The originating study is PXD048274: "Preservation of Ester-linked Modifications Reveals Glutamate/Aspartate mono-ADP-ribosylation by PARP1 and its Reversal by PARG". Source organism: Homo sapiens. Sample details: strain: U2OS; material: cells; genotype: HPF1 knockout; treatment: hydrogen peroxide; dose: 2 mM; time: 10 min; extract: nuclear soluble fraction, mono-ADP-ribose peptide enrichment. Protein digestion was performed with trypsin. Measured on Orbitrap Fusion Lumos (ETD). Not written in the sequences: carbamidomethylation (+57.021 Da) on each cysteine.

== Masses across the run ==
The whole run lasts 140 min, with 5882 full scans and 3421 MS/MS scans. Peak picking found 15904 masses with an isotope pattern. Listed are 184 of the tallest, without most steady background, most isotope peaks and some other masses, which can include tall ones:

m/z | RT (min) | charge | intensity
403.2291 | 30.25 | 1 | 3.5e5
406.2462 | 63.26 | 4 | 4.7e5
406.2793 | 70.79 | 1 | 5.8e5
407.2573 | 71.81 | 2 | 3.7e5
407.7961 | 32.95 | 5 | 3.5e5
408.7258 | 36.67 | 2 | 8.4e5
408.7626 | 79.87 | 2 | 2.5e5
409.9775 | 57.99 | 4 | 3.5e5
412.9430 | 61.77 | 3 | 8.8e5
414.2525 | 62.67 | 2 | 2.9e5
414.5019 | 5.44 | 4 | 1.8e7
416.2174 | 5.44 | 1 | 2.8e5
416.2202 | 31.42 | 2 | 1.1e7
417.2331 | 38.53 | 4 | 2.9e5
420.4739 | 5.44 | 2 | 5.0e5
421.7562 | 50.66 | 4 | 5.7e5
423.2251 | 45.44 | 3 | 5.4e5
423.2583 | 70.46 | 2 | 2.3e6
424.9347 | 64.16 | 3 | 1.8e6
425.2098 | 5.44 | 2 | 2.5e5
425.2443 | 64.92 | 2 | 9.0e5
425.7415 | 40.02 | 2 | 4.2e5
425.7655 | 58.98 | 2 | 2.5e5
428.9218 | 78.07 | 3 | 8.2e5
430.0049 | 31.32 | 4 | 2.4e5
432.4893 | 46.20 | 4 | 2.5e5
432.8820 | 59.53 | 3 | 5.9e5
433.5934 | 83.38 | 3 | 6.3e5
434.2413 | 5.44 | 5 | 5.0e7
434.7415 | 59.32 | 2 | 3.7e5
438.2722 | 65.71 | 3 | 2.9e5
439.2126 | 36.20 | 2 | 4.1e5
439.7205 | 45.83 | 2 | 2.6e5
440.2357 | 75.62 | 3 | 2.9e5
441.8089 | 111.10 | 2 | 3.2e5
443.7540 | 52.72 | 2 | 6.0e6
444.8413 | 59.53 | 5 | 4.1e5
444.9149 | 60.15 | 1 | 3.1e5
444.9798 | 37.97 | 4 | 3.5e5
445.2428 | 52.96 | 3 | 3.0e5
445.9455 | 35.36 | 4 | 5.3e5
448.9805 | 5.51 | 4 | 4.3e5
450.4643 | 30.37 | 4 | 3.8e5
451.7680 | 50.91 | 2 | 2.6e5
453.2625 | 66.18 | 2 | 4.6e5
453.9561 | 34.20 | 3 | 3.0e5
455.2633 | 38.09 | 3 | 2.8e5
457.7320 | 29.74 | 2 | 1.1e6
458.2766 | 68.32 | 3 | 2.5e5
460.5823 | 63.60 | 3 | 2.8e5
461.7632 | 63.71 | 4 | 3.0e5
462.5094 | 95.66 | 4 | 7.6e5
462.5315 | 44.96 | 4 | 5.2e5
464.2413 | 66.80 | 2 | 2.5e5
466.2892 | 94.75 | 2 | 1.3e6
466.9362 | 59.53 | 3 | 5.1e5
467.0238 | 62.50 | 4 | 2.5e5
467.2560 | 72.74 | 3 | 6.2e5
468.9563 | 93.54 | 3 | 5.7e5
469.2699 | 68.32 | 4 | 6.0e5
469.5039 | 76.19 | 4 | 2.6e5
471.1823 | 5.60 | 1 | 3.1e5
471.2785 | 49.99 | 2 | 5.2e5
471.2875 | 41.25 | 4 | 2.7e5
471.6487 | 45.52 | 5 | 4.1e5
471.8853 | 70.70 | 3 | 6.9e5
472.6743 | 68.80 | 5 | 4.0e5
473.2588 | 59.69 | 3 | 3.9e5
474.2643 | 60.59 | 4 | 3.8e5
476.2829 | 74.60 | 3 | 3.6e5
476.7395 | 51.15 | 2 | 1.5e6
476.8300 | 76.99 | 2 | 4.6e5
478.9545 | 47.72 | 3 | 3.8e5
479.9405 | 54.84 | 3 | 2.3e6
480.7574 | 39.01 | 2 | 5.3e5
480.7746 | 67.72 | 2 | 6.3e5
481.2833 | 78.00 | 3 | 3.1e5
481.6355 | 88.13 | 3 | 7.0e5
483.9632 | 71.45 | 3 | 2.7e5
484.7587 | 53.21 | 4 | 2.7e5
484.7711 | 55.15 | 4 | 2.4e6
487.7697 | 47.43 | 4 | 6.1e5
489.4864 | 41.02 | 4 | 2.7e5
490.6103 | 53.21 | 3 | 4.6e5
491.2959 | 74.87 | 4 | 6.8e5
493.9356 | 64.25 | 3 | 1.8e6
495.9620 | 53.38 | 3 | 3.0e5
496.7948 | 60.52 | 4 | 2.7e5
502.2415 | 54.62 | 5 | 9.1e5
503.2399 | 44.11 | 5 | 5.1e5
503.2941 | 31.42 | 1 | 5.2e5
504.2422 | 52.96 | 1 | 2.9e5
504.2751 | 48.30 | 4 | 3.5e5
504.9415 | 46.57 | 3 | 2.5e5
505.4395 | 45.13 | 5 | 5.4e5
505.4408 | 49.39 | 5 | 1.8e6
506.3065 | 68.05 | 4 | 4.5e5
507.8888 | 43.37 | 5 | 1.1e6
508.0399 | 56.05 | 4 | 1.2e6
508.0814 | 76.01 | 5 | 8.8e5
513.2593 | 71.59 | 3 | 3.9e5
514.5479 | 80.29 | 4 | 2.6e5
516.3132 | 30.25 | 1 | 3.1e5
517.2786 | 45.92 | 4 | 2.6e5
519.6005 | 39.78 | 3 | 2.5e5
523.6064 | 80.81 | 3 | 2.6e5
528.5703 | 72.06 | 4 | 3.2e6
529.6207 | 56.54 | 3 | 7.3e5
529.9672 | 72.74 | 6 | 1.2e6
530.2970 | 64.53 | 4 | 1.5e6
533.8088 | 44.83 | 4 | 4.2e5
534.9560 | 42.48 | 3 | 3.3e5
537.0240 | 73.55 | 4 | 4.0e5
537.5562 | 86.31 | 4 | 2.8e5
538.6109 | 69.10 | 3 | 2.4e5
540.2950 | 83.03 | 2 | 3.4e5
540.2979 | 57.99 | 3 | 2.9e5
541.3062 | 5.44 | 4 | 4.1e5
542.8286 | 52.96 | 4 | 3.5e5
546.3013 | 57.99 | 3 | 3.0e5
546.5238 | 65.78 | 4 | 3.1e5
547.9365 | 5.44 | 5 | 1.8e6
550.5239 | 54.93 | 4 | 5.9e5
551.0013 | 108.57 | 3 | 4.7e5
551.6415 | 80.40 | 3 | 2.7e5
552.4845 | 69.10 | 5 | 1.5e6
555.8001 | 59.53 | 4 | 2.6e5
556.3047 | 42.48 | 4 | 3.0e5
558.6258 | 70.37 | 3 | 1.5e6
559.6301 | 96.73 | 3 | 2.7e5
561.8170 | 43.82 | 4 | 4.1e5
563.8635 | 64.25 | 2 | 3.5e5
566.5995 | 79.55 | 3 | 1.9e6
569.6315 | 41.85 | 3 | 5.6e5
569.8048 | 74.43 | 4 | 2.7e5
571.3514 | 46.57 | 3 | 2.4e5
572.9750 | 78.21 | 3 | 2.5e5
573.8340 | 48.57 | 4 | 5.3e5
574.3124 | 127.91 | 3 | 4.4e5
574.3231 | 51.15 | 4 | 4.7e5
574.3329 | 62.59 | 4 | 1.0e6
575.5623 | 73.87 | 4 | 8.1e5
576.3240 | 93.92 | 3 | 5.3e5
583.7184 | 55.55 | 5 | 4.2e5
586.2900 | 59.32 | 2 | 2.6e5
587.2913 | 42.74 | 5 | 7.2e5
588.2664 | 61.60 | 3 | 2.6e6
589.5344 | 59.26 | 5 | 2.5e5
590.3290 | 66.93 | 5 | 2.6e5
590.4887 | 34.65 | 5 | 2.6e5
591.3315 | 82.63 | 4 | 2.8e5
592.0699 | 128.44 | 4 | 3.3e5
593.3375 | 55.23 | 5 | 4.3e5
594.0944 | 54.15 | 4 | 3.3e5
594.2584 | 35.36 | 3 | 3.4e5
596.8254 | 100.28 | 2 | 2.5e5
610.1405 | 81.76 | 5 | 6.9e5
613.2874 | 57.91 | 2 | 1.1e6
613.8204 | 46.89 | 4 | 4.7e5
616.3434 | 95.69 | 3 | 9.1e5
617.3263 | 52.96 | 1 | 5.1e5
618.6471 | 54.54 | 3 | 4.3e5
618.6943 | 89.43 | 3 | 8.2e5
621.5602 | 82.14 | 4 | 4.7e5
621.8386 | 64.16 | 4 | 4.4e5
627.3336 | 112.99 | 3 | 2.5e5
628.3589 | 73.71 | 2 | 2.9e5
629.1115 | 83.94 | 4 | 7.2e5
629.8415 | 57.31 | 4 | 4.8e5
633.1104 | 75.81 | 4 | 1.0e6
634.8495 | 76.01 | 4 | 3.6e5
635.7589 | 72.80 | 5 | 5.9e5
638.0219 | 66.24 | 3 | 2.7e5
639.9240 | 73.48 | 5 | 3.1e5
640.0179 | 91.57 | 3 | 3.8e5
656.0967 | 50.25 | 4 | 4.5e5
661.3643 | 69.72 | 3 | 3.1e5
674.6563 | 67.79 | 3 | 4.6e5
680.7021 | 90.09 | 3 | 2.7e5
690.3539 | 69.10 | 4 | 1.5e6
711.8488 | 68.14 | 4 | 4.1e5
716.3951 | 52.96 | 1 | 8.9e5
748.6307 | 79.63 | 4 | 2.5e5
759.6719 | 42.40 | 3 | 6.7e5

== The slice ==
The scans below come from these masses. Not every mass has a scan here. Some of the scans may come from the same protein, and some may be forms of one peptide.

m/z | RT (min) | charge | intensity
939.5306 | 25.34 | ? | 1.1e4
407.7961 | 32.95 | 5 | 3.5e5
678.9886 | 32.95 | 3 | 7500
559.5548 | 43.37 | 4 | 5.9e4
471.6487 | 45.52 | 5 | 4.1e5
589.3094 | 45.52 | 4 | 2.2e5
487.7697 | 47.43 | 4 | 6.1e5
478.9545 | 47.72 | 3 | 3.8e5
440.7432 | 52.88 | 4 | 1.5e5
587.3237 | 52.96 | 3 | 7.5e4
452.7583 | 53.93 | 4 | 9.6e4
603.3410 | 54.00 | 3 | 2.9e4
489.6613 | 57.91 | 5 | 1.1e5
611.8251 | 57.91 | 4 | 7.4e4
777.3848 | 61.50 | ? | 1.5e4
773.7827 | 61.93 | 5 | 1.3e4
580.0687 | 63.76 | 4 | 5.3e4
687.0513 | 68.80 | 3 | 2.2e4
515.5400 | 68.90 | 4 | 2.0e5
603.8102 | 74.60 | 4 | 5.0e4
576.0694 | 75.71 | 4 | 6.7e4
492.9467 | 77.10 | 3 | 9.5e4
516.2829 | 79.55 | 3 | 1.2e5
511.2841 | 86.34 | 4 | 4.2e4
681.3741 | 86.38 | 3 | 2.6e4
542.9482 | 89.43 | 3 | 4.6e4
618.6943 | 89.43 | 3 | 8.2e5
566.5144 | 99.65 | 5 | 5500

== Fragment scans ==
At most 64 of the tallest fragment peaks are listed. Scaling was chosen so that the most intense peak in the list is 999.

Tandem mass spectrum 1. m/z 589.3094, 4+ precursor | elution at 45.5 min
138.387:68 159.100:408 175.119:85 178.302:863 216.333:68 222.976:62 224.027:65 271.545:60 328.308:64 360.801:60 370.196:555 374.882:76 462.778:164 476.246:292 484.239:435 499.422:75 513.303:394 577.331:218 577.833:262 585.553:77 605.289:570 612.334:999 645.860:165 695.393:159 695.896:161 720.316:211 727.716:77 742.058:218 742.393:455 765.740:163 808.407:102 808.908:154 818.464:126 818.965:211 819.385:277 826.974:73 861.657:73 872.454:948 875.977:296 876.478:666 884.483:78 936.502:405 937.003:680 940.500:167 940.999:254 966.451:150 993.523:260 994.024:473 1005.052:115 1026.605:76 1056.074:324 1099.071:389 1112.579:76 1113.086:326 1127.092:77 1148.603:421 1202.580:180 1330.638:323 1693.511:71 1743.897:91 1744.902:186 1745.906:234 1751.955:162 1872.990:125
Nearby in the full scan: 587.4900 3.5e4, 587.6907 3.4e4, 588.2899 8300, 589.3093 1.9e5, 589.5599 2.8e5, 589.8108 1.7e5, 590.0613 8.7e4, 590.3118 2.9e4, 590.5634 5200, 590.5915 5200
Best hit: NDTKEDVFVHQTAIKKNNPR
Assignment confidence: 99%
Source protein: Y-box-binding protein 1 (YBX1, P67809) (or a close relative)
Assignments: 612.334 is z5, 872.454 is c15^2+, 937.003 is c16^2+ isotope, 605.289 is c5, 370.196 is z3, 994.024 is c17^2+ isotope, 742.393 is z19^3+ isotope, 484.239 is z4, 159.100 is z1, 936.502 is c16^2+, 513.303 is z9^2+, 1099.071 is c19^2+, 1330.638 is c11, 875.977 is z15^2+, 476.246 is c4, 819.385 is c7, 577.833 is z10^2+ isotope, 993.523 is c17^2+, 940.999 is z16^2+ isotope, 1745.906 is c15 2nd isotope, 577.331 is z10^2+, 742.058 is z19^3+, 720.316 is c6, 818.965 is z14^2+ isotope, 1744.902 is c15 isotope, 1202.580 is c10, 940.500 is z16^2+, 645.860 is z11^2+, 462.778 is z8^2+, 1751.955 is z15+1, 695.896 is z12^2+ isotope, 695.393 is z12^2+, 808.908 is c14^2+ isotope, 966.451 is c8, 818.464 is z14^2+, 808.407 is c14^2+, 1743.897 is c15, 175.119 is y1, 1026.605 is z9+1, 1112.579 is z19^2+

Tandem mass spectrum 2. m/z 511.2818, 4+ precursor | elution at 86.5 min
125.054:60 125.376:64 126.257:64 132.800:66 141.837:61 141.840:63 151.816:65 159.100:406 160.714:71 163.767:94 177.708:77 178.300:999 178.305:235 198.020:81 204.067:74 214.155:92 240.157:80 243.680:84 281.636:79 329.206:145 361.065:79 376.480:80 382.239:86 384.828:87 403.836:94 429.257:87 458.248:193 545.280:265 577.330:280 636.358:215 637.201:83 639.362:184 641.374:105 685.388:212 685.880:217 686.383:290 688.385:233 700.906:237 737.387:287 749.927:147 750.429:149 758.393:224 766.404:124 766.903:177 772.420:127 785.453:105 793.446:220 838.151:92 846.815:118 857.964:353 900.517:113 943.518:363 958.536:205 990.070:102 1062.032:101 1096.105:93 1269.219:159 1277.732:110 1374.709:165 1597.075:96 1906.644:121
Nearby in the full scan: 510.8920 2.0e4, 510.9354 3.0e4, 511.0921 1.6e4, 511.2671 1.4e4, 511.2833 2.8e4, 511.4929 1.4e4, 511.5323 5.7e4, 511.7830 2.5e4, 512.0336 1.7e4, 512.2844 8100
Best hit: (pyro)-QELSKVSKELVEKSEAVR
Assignment confidence: 90%
Source protein: Ribosome-binding protein 1 (RRBP1, Q9P2E9)
Assignments: 159.100 is z1, 857.964 is c15^2+, 686.383 is c12^2+ isotope, 545.280 is z5, 793.446 is c14^2+, 685.880 is c12^2+, 636.358 is z11^2+, 685.388 is c6, 458.248 is z4, 750.429 is c13^2+ isotope, 749.927 is c13^2+, 329.206 is z3, 772.420 is c7, 900.517 is c8

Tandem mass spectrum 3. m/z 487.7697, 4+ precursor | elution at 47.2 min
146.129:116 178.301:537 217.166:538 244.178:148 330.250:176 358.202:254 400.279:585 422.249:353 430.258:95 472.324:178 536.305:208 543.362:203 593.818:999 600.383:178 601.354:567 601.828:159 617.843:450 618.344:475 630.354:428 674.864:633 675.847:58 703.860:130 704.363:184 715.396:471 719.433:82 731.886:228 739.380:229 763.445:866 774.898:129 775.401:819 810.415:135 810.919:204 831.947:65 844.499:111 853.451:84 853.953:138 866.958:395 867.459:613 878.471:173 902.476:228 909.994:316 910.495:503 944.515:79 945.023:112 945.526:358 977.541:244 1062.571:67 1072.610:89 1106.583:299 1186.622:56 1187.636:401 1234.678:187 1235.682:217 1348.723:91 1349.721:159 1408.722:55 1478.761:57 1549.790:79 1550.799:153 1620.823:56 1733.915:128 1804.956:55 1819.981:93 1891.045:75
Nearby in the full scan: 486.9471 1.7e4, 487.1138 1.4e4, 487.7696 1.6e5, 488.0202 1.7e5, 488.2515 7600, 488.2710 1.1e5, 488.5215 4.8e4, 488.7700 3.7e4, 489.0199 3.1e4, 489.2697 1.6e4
Best hit: KALAAAGYDVEKNNSRIK
Assignment confidence: 99%
Source protein: Histone H1.2 (H1-2, P16403) (or a close relative)
Assignments: 593.818 is z10^2+, 763.445 is c8, 775.401 is c15^2+, 674.864 is c13^2+, 867.459 is z16^2+ isotope, 400.279 is z3, 601.354 is z5, 217.166 is c2, 910.495 is c17^2+ isotope, 618.344 is c12^2+ isotope, 715.396 is z6, 617.843 is c12^2+, 1187.636 is z10+1, 866.958 is z16^2+, 422.249 is z7^2+, 909.994 is c17^2+, 1106.583 is c11, 358.202 is z6^2+, 977.541 is c10, 739.380 is z13^2+, 731.886 is c14^2+, 902.476 is z17^2+, 1235.682 is c12 isotope, 536.305 is z9^2+, 810.919 is z15^2+ isotope, 543.362 is c6, 1234.678 is c12, 704.363 is z12^2+ isotope, 472.324 is c5, 600.383 is c7, 330.250 is c3, 878.471 is c9, 244.178 is z2, 853.953 is c16^2+ isotope, 810.415 is z15^2+, 703.860 is z12^2+, 774.898 is z14^2+, 1733.915 is z16+1, 146.129 is c1, 844.499 is z7+1, 1348.723 is c13, 1072.610 is z9+1, 853.451 is c16^2+, 1549.790 is c15, 1478.761 is z13+1, 1620.823 is z15+1, 1186.622 is z10, 1804.956 is z17+1

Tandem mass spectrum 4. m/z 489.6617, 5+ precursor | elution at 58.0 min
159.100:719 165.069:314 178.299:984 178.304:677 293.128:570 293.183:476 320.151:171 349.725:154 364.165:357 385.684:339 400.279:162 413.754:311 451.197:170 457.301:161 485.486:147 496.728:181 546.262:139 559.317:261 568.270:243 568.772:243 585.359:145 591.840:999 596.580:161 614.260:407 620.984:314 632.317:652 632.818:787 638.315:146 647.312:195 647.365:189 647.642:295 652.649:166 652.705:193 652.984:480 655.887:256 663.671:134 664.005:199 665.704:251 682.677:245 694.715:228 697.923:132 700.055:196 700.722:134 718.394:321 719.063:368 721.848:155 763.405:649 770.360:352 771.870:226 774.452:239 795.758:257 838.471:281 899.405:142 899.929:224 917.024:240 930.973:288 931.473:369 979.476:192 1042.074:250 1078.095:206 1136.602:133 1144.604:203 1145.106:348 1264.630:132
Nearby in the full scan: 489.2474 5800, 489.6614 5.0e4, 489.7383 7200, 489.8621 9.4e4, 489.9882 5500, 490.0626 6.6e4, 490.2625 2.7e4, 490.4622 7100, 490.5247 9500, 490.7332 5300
Best hit: M(ox)QASYREHVKEVQQLQGKIR
Assignment confidence: 99%
Source protein: Ribosome-binding protein 1 (RRBP1, Q9P2E9)
Assignments: 591.840 is z10^2+, 632.818 is c10^2+ isotope, 159.100 is z1, 632.317 is c10^2+, 293.128 is c2, 293.183 is z5^2+, 614.260 is c5, 931.473 is c15^2+ isotope, 364.165 is c3, 770.360 is c6, 385.684 is c6^2+, 718.394 is z18^3+, 165.069 is c1, 620.984 is c15^3+, 413.754 is z7^2+, 930.973 is c15^2+, 838.471 is z14^2+, 559.317 is z14^3+, 655.887 is z11^2+, 665.704 is z16^3+, 682.677 is c17^3+, 568.270 is c9^2+, 568.772 is c9^2+ isotope, 694.715 is z17^3+, 664.005 is c16^3+ isotope, 451.197 is c4, 400.279 is z3, 457.301 is z4, 349.725 is z6^2+, 585.359 is z5, 899.405 is c7, 663.671 is c16^3+

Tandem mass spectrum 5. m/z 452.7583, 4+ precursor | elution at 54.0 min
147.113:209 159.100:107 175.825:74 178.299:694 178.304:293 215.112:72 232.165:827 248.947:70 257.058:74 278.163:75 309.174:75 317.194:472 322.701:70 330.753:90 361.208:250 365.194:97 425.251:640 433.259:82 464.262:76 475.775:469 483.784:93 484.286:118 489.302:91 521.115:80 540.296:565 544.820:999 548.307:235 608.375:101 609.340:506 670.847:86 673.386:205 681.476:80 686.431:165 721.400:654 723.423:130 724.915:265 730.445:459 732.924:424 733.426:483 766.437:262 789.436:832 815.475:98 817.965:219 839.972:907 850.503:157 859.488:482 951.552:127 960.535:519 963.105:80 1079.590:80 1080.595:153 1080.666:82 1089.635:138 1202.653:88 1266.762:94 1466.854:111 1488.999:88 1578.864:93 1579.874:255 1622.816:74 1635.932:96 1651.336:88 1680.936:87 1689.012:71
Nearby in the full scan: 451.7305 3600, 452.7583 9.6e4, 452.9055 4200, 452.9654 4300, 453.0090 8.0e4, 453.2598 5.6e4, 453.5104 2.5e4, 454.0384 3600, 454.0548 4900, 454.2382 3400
Best hit: LTEKLQETKEKVSFK
Assignment confidence: 99%
Source protein: Protein FAM210A (FAM210A, Q96ND0)
Assignments: 544.820 is c9^2+, 839.972 is c14^2+, 789.436 is z13^2+, 232.165 is c2, 721.400 is z6, 425.251 is z7^2+, 540.296 is z9^2+, 960.535 is c8, 609.340 is c10^2+, 859.488 is c7, 475.775 is z8^2+, 730.445 is c6, 724.915 is z12^2+, 766.437 is c13^2+, 361.208 is c3, 147.113 is y1, 673.386 is c11^2+, 850.503 is z7+1, 1080.595 is z9+1, 951.552 is z8+1, 608.375 is y5, 365.194 is z3, 1578.864 is z13+1, 489.302 is c4, 1079.590 is z9, 464.262 is z4, 278.163 is z2

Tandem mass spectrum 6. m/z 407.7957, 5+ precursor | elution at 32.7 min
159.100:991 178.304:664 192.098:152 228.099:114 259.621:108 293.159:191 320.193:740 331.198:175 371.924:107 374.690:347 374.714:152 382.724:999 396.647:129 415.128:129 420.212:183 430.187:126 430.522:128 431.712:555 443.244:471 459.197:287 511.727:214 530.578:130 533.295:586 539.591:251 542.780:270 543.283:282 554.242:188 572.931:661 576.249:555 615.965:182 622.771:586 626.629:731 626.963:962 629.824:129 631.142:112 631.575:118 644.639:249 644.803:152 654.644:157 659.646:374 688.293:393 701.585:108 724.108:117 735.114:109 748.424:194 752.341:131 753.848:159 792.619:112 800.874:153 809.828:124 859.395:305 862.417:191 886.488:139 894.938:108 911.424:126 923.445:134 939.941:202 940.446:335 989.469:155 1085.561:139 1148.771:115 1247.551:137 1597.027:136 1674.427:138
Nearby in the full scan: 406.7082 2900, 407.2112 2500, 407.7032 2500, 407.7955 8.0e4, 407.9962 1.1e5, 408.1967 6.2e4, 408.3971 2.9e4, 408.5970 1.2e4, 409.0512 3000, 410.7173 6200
Best hit: SSKQHYNCEHSKINFR
Assignment confidence: 99%
Source protein: Serpin H1 (SERPINH1, P50454)
Assignments: 159.100 is z1, 626.963 is c15^3+ isotope, 320.193 is c3, 626.629 is c15^3+, 572.931 is z13^3+, 533.295 is z4, 431.712 is c7^2+, 576.249 is c9^2+, 443.244 is z7^2+, 688.293 is c11^2+, 374.690 is c6^2+, 459.197 is c11^3+, 539.591 is c13^3+, 644.639 is z15^3+, 511.727 is c8^2+, 748.424 is z6, 862.417 is c7, 293.159 is c5^2+, 420.212 is z3, 331.198 is z5^2+, 192.098 is c2, 374.714 is z6^2+, 644.803 is z10^2+, 886.488 is z7+1, 752.341 is c12^2+, 430.522 is c10^3+ isotope, 430.187 is c10^3+

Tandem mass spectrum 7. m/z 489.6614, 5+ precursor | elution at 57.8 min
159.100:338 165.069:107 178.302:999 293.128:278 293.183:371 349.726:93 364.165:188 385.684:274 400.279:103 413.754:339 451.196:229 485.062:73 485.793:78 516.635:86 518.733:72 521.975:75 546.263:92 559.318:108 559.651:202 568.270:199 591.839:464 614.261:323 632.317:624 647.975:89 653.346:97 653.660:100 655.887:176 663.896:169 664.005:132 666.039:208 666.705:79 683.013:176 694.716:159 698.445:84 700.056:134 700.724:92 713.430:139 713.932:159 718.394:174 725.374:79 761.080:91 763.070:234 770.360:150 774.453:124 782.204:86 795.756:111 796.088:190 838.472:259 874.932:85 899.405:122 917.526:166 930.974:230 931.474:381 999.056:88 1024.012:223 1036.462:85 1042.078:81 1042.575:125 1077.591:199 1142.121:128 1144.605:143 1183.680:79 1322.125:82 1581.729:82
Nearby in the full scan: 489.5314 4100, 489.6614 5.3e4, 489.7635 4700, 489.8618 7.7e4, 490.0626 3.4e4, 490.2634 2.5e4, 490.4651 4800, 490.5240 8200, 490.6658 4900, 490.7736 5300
Same precursor as scan 4 and at about the same time. Shared peaks include that scan's z6^2+, z7^2+, z10^2+, z11^2+, z14^2+, z14^3+, z17^3+ and z18^3+.
Best hit: M(ox)QASYREHVKEVQQLQGKIR
Assignment confidence: 99%
Source protein: Ribosome-binding protein 1 (RRBP1, Q9P2E9)
Assignments: 632.317 is c10^2+, 591.839 is z10^2+, 931.474 is c15^2+ isotope, 293.183 is z5^2+, 413.754 is z7^2+, 159.100 is z1, 614.261 is c5, 293.128 is c2, 385.684 is c6^2+, 838.472 is z14^2+, 763.070 is c19^3+, 930.974 is c15^2+, 451.196 is c4, 559.651 is z14^3+ isotope, 568.270 is c9^2+, 364.165 is c3, 655.887 is z11^2+, 718.394 is z18^3+, 694.716 is z17^3+, 770.360 is c6, 899.405 is c7, 559.318 is z14^3+, 165.069 is c1, 400.279 is z3, 349.726 is z6^2+, 761.080 is z19^3+, 1036.462 is c8, 698.445 is z6, 725.374 is c18^3+, 1183.680 is z10+1, 518.733 is c8^2+

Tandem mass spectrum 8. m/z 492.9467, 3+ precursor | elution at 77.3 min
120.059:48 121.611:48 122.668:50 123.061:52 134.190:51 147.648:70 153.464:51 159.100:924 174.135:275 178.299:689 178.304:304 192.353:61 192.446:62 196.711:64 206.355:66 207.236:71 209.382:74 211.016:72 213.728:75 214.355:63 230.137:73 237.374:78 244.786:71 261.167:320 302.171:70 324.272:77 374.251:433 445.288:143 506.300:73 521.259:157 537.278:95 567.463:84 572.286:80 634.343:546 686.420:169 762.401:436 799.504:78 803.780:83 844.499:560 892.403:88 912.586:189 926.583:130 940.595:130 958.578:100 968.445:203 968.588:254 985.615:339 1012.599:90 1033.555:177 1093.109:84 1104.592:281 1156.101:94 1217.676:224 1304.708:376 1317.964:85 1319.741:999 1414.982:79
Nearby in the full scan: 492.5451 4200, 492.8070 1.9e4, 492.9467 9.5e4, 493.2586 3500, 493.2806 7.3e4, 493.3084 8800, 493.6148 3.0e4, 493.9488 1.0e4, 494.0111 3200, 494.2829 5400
Best hit: RSLAALSQIAYQR
Assignment confidence: 99%
Source protein: Isoform 3 of Caldesmon (CALD1, Q05682-3)
Assignments: 1319.741 is c12, 159.100 is z1, 844.499 is c8, 634.343 is z5, 762.401 is z6, 374.251 is c3, 1304.708 is z12, 261.167 is c2, 1104.592 is z10, 174.135 is c1, 1217.676 is z11, 1033.555 is z9, 521.259 is z4, 445.288 is c4, 537.278 is y4

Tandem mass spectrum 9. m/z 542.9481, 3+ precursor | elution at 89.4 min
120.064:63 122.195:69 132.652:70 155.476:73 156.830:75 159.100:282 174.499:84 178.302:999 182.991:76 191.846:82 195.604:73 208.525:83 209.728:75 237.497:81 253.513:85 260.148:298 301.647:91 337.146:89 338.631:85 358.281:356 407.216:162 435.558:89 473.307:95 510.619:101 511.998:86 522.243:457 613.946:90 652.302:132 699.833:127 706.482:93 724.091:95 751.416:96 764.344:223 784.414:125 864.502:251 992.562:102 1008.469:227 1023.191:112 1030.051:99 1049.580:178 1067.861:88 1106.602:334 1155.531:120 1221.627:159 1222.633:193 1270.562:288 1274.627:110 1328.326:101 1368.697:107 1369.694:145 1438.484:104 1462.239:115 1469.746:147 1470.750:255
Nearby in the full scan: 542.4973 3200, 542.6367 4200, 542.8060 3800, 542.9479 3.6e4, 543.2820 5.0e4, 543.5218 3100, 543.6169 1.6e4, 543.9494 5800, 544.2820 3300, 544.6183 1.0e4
Best hit: VIKDFMIQGGDFTR
Assignment confidence: 99%
Source protein: Peptidyl-prolyl cis-trans isomerase B (PPIB, P23284)
Assignments: 522.243 is z4, 358.281 is c3, 1106.602 is c10, 260.148 is z2, 1270.562 is z11, 159.100 is z1, 1470.750 is c13 isotope, 864.502 is c7, 1008.469 is z9, 764.344 is z7, 1222.633 is c11 isotope, 1049.580 is c9, 407.216 is z3, 1221.627 is c11, 1469.746 is c13, 1369.694 is c12 isotope, 652.302 is y6, 699.833 is z12^2+, 1155.531 is z10, 1368.697 is c12, 992.562 is c8, 751.416 is c6, 473.307 is c4

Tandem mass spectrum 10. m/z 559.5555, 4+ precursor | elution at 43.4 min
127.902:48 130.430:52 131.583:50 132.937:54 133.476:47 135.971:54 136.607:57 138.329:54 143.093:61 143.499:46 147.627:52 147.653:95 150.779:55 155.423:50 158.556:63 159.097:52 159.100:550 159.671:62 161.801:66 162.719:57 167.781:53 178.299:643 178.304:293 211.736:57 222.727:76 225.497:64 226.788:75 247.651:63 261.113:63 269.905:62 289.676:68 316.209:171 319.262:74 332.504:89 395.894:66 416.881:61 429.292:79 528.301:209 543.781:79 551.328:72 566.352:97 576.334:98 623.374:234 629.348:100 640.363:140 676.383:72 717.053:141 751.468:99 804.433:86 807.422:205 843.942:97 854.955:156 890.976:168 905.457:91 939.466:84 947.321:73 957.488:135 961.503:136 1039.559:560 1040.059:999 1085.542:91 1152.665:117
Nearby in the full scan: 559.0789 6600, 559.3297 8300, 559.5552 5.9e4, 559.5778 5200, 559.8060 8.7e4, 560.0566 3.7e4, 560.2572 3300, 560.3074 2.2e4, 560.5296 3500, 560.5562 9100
Best hit: AARLHGKTLEGQAQETAVAQR
Assignment confidence: 99%
Source protein: Protein AHNAK2 (AHNAK2, Q8IVF2)
Assignments: 1040.059 is c20^2+ isotope, 1039.559 is c20^2+, 159.100 is z1, 623.374 is c6, 528.301 is z5, 807.422 is z15^2+, 316.209 is c3, 854.955 is c16^2+, 640.363 is c12^2+, 957.488 is z9, 629.348 is z6, 751.468 is c7, 576.334 is c11^2+, 566.352 is c5, 1085.542 is z10, 804.433 is c15^2+, 429.292 is c4

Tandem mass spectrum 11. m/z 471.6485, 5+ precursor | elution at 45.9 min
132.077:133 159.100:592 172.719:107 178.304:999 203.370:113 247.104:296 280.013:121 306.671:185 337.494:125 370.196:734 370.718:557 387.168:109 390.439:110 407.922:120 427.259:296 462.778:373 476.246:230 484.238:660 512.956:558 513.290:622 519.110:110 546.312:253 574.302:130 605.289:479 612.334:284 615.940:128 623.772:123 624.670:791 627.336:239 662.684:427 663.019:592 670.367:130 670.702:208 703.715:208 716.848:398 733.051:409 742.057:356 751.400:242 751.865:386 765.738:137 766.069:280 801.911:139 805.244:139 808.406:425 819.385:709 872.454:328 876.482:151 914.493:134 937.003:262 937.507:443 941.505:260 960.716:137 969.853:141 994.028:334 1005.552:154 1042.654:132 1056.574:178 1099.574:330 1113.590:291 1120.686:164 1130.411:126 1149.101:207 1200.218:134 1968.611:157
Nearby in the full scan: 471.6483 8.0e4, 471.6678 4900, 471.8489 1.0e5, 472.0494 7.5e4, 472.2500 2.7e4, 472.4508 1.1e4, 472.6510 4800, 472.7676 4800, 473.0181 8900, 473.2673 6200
Same neutral mass as scan 1, in a different charge state and at about the same time. Shared peaks include scan 1's c14^2+, c15^2+, z1, z3, z4, z5, z8^2+ and z19^3+.
Best hit: NDTKEDVFVHQTAIKKNNPR
Assignment confidence: 99%
Source protein: Y-box-binding protein 1 (YBX1, P67809) (or a close relative)
Assignments: 624.670 is c16^3+, 370.196 is z3, 819.385 is c7, 484.238 is z4, 513.290 is z13^3+ isotope, 159.100 is z1, 663.019 is c17^3+ isotope, 512.956 is z13^3+, 370.718 is z6^2+, 605.289 is c5, 662.684 is c17^3+, 808.406 is c14^2+, 733.051 is c19^3+, 751.865 is c13^2+, 462.778 is z8^2+, 742.057 is z19^3+, 872.454 is c15^2+, 427.259 is z7^2+, 247.104 is c2, 612.334 is z5, 627.336 is z16^3+, 476.246 is c4, 703.715 is z18^3+, 306.671 is z5^2+, 132.077 is c1

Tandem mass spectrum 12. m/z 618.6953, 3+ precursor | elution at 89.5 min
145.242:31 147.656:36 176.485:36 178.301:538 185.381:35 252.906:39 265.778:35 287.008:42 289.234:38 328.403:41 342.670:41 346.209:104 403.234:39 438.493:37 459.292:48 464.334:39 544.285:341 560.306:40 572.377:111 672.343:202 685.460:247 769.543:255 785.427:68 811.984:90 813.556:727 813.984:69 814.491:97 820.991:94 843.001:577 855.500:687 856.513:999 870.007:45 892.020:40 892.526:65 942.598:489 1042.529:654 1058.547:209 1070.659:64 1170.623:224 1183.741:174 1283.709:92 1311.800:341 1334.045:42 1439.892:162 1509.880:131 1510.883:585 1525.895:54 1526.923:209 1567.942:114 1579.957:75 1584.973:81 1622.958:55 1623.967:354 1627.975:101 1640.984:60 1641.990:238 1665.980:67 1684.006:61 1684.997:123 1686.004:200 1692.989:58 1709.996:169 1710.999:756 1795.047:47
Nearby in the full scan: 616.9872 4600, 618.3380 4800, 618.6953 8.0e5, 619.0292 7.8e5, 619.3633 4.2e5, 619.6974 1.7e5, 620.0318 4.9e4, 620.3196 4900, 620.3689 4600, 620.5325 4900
Best hit: QSILILKEQIQKSTGAP
Assignment confidence: 99%
Source protein: Cleavage stimulation factor subunit 2 (CSTF2, P33240)
Assignments: 1710.999 is z16+1, 813.556 is c7, 855.500 is z16^2+, 1042.529 is z10, 1510.883 is z14+1, 843.001 is c15^2+, 942.598 is c8, 1623.967 is z15+1, 544.285 is z6, 1311.800 is c11, 685.460 is c6, 1170.623 is z11, 1058.547 is y10, 1526.923 is c13, 672.343 is z7, 1686.004 is c15 isotope, 1183.741 is c10, 1709.996 is z16, 1439.892 is c12, 1509.880 is z14, 1684.997 is c15, 572.377 is c5, 346.209 is c3, 1627.975 is c14, 814.491 is c14^2+, 1283.709 is z12, 811.984 is z15^2+, 785.427 is z8, 1070.659 is c9, 1622.958 is z15, 1525.895 is y14, 459.292 is c4, 560.306 is y6

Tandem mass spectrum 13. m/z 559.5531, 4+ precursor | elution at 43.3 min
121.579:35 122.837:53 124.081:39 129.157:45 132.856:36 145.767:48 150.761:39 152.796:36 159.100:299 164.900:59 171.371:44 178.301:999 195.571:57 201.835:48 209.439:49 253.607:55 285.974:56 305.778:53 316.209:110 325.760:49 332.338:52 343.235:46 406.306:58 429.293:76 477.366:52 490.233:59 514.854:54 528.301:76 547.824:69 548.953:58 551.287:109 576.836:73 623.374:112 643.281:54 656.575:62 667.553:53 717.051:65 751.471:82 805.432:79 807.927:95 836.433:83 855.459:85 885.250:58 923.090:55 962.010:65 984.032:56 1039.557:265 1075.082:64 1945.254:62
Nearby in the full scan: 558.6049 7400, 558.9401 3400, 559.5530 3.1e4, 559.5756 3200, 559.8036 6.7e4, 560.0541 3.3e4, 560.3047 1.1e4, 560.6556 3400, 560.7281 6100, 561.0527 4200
The same precursor as scan 10 and at about the same time. The peaks in common include that scan's c3, c4, c6, c7, c20^2+, z1 and z5.
Best hit: AARLHGKTLEGQAQETAVAQR
Assignment confidence: 90%
Source protein: Protein AHNAK2 (AHNAK2, Q8IVF2)
Assignments: 159.100 is z1, 1039.557 is c20^2+, 623.374 is c6, 316.209 is c3, 751.471 is c7, 429.293 is c4, 528.301 is z5, 547.824 is c10^2+

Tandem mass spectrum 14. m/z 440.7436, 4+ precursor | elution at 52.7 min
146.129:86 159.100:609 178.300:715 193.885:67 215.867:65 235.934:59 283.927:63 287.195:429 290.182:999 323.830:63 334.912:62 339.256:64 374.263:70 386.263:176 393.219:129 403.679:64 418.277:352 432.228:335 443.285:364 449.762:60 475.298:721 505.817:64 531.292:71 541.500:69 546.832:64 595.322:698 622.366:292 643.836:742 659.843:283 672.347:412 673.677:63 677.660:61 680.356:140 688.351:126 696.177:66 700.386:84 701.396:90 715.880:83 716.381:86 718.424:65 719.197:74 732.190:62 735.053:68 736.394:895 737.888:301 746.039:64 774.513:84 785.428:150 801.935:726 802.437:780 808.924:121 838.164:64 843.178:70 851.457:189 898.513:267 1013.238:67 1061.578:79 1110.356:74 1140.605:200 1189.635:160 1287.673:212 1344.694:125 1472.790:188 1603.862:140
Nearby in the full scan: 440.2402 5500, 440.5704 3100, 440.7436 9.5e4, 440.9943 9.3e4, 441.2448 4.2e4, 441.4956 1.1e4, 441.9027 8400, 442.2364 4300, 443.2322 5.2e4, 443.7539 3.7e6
Best hit: KSGKGFYIYQEGVKR
Assignment confidence: 99%
Source protein: Trifunctional enzyme subunit alpha, mitochondrial (HADHA, P40939)
Assignments: 290.182 is c3, 736.394 is z12^2+, 802.437 is c14^2+ isotope, 643.836 is z10^2+, 801.935 is c14^2+, 475.298 is c5, 595.322 is c10^2+, 159.100 is z1, 287.195 is z2, 672.347 is z11^2+, 443.285 is z4, 418.277 is c4, 432.228 is z7^2+, 737.888 is c13^2+, 622.366 is c6, 659.843 is c11^2+, 898.513 is c8, 1287.673 is z10+1, 1140.605 is z9+1, 1472.790 is z12+1, 386.263 is z3, 1189.635 is c10, 785.428 is c7, 393.219 is c7^2+, 688.351 is c12^2+, 1344.694 is z11+1, 701.396 is z6+1, 146.129 is c1, 700.386 is z6, 1061.578 is c9, 531.292 is c9^2+, 449.762 is c8^2+

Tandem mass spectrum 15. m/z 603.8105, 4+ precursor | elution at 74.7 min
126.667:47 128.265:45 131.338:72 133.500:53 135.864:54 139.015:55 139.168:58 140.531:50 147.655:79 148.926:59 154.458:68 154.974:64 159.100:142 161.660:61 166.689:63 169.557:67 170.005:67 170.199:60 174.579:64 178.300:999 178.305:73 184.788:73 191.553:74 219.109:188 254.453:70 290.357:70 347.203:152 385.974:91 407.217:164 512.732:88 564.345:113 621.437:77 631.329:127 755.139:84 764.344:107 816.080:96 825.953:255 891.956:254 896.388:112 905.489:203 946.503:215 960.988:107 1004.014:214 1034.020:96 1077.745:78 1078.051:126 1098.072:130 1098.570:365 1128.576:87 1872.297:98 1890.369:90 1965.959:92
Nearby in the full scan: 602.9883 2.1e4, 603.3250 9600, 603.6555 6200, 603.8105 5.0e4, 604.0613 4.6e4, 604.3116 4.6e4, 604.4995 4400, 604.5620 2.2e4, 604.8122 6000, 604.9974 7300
Relative to scan 9, the neutral mass is about 785.39 Da heavier. The peaks in common include scan 9's z1, z3 and z7.
Best hit: NSKFHRVIKDFM(ox)IQGGDFTR
Assignment confidence: 90%
Source protein: Peptidyl-prolyl cis-trans isomerase B (PPIB, P23284)
Assignments: 891.956 is z15^2+, 946.503 is c16^2+, 1004.014 is c17^2+, 219.109 is c2, 407.217 is z3, 347.203 is c3, 159.100 is z1, 1098.072 is z18^2+, 631.329 is c5, 564.345 is c9^2+, 764.344 is z7, 1034.020 is z17^2+, 512.732 is z9^2+

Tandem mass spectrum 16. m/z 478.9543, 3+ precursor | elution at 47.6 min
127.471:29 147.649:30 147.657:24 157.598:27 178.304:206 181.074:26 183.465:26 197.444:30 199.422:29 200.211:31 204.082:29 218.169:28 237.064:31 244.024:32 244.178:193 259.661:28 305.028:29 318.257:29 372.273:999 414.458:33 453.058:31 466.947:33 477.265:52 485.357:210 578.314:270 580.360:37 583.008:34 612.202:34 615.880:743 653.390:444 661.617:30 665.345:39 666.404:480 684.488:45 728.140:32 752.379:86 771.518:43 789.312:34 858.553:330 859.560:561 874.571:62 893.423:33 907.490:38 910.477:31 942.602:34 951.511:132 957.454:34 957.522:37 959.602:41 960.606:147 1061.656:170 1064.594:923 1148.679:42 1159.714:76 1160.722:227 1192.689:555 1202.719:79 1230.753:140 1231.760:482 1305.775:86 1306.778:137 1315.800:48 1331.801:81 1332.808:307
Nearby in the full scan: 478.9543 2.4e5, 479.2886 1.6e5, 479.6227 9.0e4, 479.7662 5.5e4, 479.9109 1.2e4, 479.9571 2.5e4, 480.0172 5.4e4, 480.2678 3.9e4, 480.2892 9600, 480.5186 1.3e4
Best hit: STAVTTSSAKIKLK
Assignment confidence: 99%
Source protein: RNA-binding protein Raly (RALY, Q9UKM9)
Assignments: 372.273 is z3, 1064.594 is c11, 615.880 is z12^2+, 859.560 is z8+1, 1192.689 is c12, 1231.760 is z12+1, 666.404 is z13^2+, 653.390 is c13^2+, 858.553 is z8, 1332.808 is z13+1, 578.314 is c6, 1160.722 is z11+1, 485.357 is z4, 244.178 is z2, 1061.656 is z10+1, 960.606 is z9+1, 1230.753 is z12, 1306.778 is c13 isotope, 951.511 is c10, 1305.775 is c13, 752.379 is c8, 1331.801 is z13, 1159.714 is z11, 874.571 is y8, 477.265 is c5, 684.488 is z6, 771.518 is z7, 959.602 is z9, 665.345 is c7, 580.360 is z11^2+

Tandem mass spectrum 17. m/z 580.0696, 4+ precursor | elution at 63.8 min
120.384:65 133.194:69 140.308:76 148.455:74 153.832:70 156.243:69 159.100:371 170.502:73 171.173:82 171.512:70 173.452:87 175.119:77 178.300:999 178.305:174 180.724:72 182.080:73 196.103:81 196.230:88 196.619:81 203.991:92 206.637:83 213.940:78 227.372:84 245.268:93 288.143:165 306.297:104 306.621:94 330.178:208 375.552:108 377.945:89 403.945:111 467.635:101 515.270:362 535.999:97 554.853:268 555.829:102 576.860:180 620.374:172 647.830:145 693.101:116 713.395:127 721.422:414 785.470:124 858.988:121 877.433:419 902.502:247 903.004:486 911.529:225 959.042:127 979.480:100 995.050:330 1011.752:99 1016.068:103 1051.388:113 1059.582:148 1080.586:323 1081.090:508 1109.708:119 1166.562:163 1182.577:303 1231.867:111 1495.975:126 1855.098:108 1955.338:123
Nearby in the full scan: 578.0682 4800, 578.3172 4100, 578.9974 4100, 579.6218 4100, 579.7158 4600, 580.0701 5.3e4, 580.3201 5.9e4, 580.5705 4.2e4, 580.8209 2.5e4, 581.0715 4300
Best hit: (ac)-AAQSAPKVVLKSTTKM(ox)SLNER
Assignment confidence: 95%
Source protein: Chromatin target of PRMT1 protein (CHTOP, Q9Y3Y2)
Assignments: 1081.090 is c20^2+ isotope, 903.004 is c17^2+ isotope, 877.433 is z7, 721.422 is c14^2+, 159.100 is z1, 515.270 is z4, 995.050 is z18^2+, 1080.586 is c20^2+, 1182.577 is y10, 902.502 is c17^2+, 911.529 is c9, 330.178 is c3, 576.860 is c11^2+, 620.374 is c12^2+, 288.143 is z2, 1166.562 is z10, 647.830 is z11^2+, 959.042 is c18^2+, 713.395 is c7, 785.470 is c15^2+, 858.988 is c16^2+, 1016.068 is c19^2+, 175.119 is y1

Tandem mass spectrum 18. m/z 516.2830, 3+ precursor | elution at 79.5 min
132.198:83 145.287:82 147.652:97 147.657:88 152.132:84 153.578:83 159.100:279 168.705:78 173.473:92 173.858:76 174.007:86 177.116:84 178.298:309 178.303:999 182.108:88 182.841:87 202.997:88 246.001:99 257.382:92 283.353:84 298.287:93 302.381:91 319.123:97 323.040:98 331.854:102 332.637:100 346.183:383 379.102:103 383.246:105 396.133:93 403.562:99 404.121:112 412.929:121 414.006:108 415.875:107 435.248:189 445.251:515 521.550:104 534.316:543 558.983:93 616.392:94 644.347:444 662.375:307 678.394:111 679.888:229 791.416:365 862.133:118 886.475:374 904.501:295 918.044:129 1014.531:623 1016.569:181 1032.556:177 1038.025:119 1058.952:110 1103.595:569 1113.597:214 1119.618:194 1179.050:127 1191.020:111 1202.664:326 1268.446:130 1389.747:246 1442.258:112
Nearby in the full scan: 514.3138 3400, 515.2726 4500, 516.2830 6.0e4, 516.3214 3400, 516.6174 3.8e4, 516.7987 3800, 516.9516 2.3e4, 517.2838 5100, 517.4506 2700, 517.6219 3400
Best hit: DGRVAQLEQVYIR
Assignment confidence: 99%
Source protein: Small nuclear ribonucleoprotein Sm D3 (SNRPD3, P62318)
Assignments: 1014.531 is c9, 1103.595 is z9, 534.316 is z4, 445.251 is c4, 644.347 is c6, 346.183 is c3, 886.475 is c8, 791.416 is z6, 1202.664 is z10, 662.375 is z5, 904.501 is z7, 159.100 is z1, 1389.747 is c12, 679.888 is z11^2+, 1113.597 is c10, 1119.618 is y9, 435.248 is z3, 1032.556 is z8, 678.394 is y5

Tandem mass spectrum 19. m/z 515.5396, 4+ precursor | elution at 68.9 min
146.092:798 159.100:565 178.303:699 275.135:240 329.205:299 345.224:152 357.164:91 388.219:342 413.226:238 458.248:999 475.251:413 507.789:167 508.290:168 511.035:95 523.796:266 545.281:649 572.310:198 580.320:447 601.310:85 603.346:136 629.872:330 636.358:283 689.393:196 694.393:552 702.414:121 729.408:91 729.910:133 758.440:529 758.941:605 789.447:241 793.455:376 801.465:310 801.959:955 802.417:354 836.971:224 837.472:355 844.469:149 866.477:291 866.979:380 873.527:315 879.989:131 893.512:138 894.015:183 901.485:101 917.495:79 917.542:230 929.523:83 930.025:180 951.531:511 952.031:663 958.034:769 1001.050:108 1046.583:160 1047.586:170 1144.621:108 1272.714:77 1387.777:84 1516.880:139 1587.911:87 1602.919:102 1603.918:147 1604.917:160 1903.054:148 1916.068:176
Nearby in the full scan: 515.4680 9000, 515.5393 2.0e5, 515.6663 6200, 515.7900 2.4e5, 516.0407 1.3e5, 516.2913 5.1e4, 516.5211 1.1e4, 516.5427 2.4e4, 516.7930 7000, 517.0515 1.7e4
Against scan 2, the neutral mass is about 17.03 Da heavier. Shared peaks include that scan's z1, z3, z4, z5 and z11^2+. Shifted by that mass, divided by the ion's charge: scan 2's c6 to 702.414, c7 to 789.447, c8 to 917.542, c12^2+ to 694.393, c13^2+ to 758.440.
Best hit: QELSKVSKELVEKSEAVR
Assignment confidence: 99%
Source protein: Ribosome-binding protein 1 (RRBP1, Q9P2E9)
Assignments: 458.248 is z4, 801.959 is c14^2+, 146.092 is c1, 958.034 is z17^2+, 952.031 is c17^2+ isotope, 545.281 is z5, 758.941 is c13^2+ isotope, 159.100 is z1, 694.393 is c12^2+, 758.440 is c13^2+, 951.531 is c17^2+, 475.251 is c4, 866.979 is c15^2+ isotope, 793.455 is z14^2+, 837.472 is z15^2+ isotope, 802.417 is z7, 388.219 is c3, 629.872 is c11^2+, 329.205 is z3, 866.477 is c15^2+, 636.358 is z11^2+, 523.796 is c9^2+, 789.447 is c7, 275.135 is c2, 917.542 is c8, 836.971 is z15^2+, 572.310 is z10^2+, 689.393 is y6, 894.015 is z16^2+ isotope, 1916.068 is z17+1, 1047.586 is c9 isotope, 508.290 is z9^2+ isotope, 507.789 is z9^2+, 1046.583 is c9, 345.224 is y3, 893.512 is z16^2+, 603.346 is c5, 729.910 is z13^2+ isotope, 702.414 is c6, 1144.621 is z10+1, 901.485 is z8, 729.408 is z13^2+, 1387.777 is c12, 1272.714 is z11+1

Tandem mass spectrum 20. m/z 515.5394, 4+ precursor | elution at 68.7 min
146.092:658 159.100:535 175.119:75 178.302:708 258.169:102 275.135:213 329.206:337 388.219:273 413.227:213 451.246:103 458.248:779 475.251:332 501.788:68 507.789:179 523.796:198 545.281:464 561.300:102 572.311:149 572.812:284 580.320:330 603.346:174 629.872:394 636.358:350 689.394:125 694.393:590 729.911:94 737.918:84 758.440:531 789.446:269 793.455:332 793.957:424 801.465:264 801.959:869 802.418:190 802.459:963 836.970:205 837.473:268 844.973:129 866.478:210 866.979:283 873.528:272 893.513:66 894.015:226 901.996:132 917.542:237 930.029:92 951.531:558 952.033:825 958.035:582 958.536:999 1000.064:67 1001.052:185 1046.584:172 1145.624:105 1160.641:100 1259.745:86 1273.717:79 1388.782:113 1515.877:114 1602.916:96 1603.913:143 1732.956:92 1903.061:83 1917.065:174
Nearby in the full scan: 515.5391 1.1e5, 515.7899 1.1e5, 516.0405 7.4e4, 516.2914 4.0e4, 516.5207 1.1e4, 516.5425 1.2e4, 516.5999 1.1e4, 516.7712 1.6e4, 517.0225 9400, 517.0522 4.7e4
The same precursor as scan 19 and at about the same time. Recurring here: that scan's z7, z9^2+, z10^2+, z11^2+, z14^2+, z15^2+, z16^2+ and z17^2+.
Best hit: QELSKVSKELVEKSEAVR
Assignment confidence: 99%
Source protein: Ribosome-binding protein 1 (RRBP1, Q9P2E9)
Assignments: 958.536 is z17^2+ isotope, 802.459 is c14^2+ isotope, 801.959 is c14^2+, 952.033 is c17^2+ isotope, 458.248 is z4, 146.092 is c1, 694.393 is c12^2+, 958.035 is z17^2+, 951.531 is c17^2+, 159.100 is z1, 758.440 is c13^2+, 545.281 is z5, 793.957 is z14^2+ isotope, 629.872 is c11^2+, 636.358 is z11^2+, 329.206 is z3, 793.455 is z14^2+, 475.251 is c4, 866.979 is c15^2+ isotope, 388.219 is c3, 789.446 is c7, 837.473 is z15^2+ isotope, 917.542 is c8, 275.135 is c2, 866.478 is c15^2+, 836.970 is z15^2+, 523.796 is c9^2+, 802.418 is z7, 507.789 is z9^2+, 603.346 is c5, 1046.584 is c9, 572.311 is z10^2+, 1603.913 is c14 isotope, 901.996 is c16^2+, 689.394 is y6, 1515.877 is c13, 451.246 is z8^2+, 258.169 is z2, 561.300 is y5, 1602.916 is c14, 175.119 is y1, 893.513 is z16^2+

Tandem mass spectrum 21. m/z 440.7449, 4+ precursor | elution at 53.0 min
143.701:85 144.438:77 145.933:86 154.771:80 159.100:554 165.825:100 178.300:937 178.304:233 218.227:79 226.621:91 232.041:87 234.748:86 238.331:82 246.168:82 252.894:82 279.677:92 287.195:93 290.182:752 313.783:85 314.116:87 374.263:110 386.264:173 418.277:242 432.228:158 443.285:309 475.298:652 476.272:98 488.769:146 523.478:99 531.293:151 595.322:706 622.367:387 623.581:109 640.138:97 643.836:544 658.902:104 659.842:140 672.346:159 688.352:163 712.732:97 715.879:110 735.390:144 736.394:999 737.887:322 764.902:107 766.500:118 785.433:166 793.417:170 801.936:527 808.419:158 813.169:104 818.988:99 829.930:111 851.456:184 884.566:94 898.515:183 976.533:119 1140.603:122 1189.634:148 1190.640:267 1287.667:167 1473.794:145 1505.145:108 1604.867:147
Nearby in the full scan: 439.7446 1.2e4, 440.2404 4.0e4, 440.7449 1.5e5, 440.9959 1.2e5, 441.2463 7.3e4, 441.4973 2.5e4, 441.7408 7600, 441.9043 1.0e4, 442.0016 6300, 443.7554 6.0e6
The same precursor as scan 14 and at about the same time. Recurring here: that scan's z1, z2, z3, z4, z7^2+, z10^2+, z11^2+ and z12^2+.
Best hit: KSGKGFYIYQEGVKR
Assignment confidence: 90%
Source protein: Trifunctional enzyme subunit alpha, mitochondrial (HADHA, P40939)
Assignments: 736.394 is z12^2+, 290.182 is c3, 595.322 is c10^2+, 475.298 is c5, 159.100 is z1, 643.836 is z10^2+, 801.936 is c14^2+, 622.367 is c6, 737.887 is c13^2+, 443.285 is z4, 418.277 is c4, 898.515 is c8, 386.264 is z3, 1287.667 is z10+1, 785.433 is c7, 688.352 is c12^2+, 672.346 is z11^2+, 808.419 is z14^2+, 432.228 is z7^2+, 531.293 is c9^2+, 1189.634 is c10, 488.769 is z8^2+, 659.842 is c11^2+, 1140.603 is z9+1, 976.533 is z8, 764.902 is z13^2+, 287.195 is z2

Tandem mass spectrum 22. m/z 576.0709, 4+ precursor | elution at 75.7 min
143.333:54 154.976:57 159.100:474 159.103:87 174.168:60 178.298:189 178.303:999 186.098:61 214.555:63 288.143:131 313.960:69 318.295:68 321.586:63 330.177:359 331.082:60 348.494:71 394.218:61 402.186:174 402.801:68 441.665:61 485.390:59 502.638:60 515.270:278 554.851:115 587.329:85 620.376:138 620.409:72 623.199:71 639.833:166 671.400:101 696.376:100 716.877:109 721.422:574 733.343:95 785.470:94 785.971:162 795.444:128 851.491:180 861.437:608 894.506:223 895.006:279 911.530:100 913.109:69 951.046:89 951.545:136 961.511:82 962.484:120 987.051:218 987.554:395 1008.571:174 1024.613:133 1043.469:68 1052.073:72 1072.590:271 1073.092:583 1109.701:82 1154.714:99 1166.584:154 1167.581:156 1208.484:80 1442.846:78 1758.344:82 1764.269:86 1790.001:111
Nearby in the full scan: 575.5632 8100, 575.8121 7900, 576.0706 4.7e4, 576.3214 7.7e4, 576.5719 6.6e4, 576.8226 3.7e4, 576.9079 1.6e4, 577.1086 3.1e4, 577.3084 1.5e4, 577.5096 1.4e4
Against scan 17, the neutral mass is about 15.99 Da lighter. The peaks in common include that scan's c3, c9, c12^2+, c14^2+, c15^2+, z1, z2 and z4. Moved by the same mass, divided by the ion's charge: that scan's c17^2+ to 894.506, c18^2+ to 951.046, c20^2+ to 1072.590, z7 to 861.437, z11^2+ to 639.833.
Best hit: (ac)-AAQSAPKVVLKSTTKMSLNER
Assignment confidence: 95%
Source protein: Chromatin target of PRMT1 protein (CHTOP, Q9Y3Y2)
Assignments: 861.437 is z7, 1073.092 is c20^2+ isotope, 721.422 is c14^2+, 159.100 is z1, 987.554 is z18^2+ isotope, 330.177 is c3, 895.006 is c17^2+ isotope, 515.270 is z4, 1072.590 is c20^2+, 894.506 is c17^2+, 987.051 is z18^2+, 402.186 is z3, 639.833 is z11^2+, 785.971 is c15^2+ isotope, 1167.581 is y10 isotope, 1166.584 is y10, 620.376 is c12^2+, 951.545 is c18^2+ isotope, 1024.613 is c10, 288.143 is z2, 795.444 is z14^2+, 962.484 is z8, 696.376 is z12^2+, 911.530 is c9, 733.343 is z6, 785.470 is c15^2+, 951.046 is c18^2+

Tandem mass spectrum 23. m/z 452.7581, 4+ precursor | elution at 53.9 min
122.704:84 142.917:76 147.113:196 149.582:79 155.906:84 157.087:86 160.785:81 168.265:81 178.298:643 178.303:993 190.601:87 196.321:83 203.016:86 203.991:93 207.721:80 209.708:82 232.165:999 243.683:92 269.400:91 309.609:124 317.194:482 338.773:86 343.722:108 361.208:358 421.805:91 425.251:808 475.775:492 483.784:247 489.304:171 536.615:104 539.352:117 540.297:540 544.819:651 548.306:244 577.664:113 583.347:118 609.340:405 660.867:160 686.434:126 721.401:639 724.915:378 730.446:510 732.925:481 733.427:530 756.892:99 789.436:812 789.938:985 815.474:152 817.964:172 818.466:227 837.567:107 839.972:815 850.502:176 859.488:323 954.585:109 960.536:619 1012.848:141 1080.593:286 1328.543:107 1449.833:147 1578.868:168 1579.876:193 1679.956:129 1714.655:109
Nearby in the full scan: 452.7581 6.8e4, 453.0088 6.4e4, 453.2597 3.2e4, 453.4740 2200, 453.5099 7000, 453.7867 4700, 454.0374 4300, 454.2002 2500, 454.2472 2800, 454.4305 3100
Same precursor as scan 5 and at about the same time. Shared peaks include scan 5's c10^2+, c14^2+, z6, z7^2+, z8^2+, z9^2+, z12^2+ and z13^2+.
Best hit: LTEKLQETKEKVSFK
Assignment confidence: 99%
Source protein: Protein FAM210A (FAM210A, Q96ND0)
Assignments: 232.165 is c2, 789.938 is z13^2+ isotope, 839.972 is c14^2+, 789.436 is z13^2+, 425.251 is z7^2+, 544.819 is c9^2+, 721.401 is z6, 960.536 is c8, 540.297 is z9^2+, 730.446 is c6, 475.775 is z8^2+, 609.340 is c10^2+, 724.915 is z12^2+, 361.208 is c3, 859.488 is c7, 1080.593 is z9+1, 147.113 is y1, 1579.876 is z13+1 isotope, 850.502 is z7+1, 489.304 is c4, 1578.868 is z13+1, 660.867 is z11^2+, 1449.833 is z12+1

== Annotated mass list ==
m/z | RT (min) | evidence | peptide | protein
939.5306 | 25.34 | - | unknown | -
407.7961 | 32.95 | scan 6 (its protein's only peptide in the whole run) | SSKQHYNCEHSKINFR | SERPINH1 (rests on one peptide)
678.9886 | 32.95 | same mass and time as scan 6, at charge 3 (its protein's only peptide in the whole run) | SSKQHYNCEHSKINFR | SERPINH1 (rests on one peptide)
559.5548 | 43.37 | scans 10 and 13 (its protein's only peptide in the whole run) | AARLHGKTLEGQAQETAVAQR | AHNAK2 (rests on one peptide)
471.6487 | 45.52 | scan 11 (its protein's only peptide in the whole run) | NDTKEDVFVHQTAIKKNNPR | YBX1 (or a close relative) (rests on one peptide)
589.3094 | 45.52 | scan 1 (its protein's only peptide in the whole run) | NDTKEDVFVHQTAIKKNNPR | YBX1 (or a close relative) (rests on one peptide)
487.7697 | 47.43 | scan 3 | KALAAAGYDVEKNNSRIK | H1-2 (or a close relative)
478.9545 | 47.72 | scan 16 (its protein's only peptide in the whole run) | STAVTTSSAKIKLK | RALY (rests on one peptide)
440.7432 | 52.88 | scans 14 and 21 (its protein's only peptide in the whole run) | KSGKGFYIYQEGVKR | HADHA (rests on one peptide)
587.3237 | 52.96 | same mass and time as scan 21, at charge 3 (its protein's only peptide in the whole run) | KSGKGFYIYQEGVKR | HADHA (rests on one peptide)
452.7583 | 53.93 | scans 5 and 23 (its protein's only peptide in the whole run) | LTEKLQETKEKVSFK | FAM210A (rests on one peptide)
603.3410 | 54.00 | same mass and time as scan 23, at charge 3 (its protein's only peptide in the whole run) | LTEKLQETKEKVSFK | FAM210A (rests on one peptide)
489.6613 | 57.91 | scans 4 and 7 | M(ox)QASYREHVKEVQQLQGKIR | RRBP1
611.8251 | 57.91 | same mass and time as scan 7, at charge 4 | M(ox)QASYREHVKEVQQLQGKIR | RRBP1
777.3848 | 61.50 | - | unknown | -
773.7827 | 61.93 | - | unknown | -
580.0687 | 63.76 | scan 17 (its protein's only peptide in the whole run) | (ac)-AAQSAPKVVLKSTTKM(ox)SLNER | CHTOP (rests on one peptide)
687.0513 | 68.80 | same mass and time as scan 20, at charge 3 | QELSKVSKELVEKSEAVR | RRBP1
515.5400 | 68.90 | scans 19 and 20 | QELSKVSKELVEKSEAVR | RRBP1
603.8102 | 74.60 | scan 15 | NSKFHRVIKDFM(ox)IQGGDFTR | PPIB
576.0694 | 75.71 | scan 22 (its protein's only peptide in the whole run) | (ac)-AAQSAPKVVLKSTTKMSLNER | CHTOP (rests on one peptide)
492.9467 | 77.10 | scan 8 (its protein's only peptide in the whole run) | RSLAALSQIAYQR | CALD1 (rests on one peptide)
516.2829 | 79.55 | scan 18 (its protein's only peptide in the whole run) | DGRVAQLEQVYIR | SNRPD3 (rests on one peptide)
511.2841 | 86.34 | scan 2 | (pyro)-QELSKVSKELVEKSEAVR | RRBP1
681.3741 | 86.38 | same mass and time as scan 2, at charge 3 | (pyro)-QELSKVSKELVEKSEAVR | RRBP1
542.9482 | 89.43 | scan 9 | VIKDFMIQGGDFTR | PPIB
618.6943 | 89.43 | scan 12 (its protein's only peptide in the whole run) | QSILILKEQIQKSTGAP | CSTF2 (rests on one peptide)
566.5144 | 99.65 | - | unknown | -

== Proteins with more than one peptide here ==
- Scans 2, 4, 7, 19 and 20: 2 peptides of Ribosome-binding protein 1 (RRBP1, Q9P2E9). These scans cover residues 762-781 and 829-846 of its 1410 residues.
- Scans 9 and 15: 2 peptides of Peptidyl-prolyl cis-trans isomerase B (PPIB, P23284). These scans cover residues 90-109 of its 216 residues.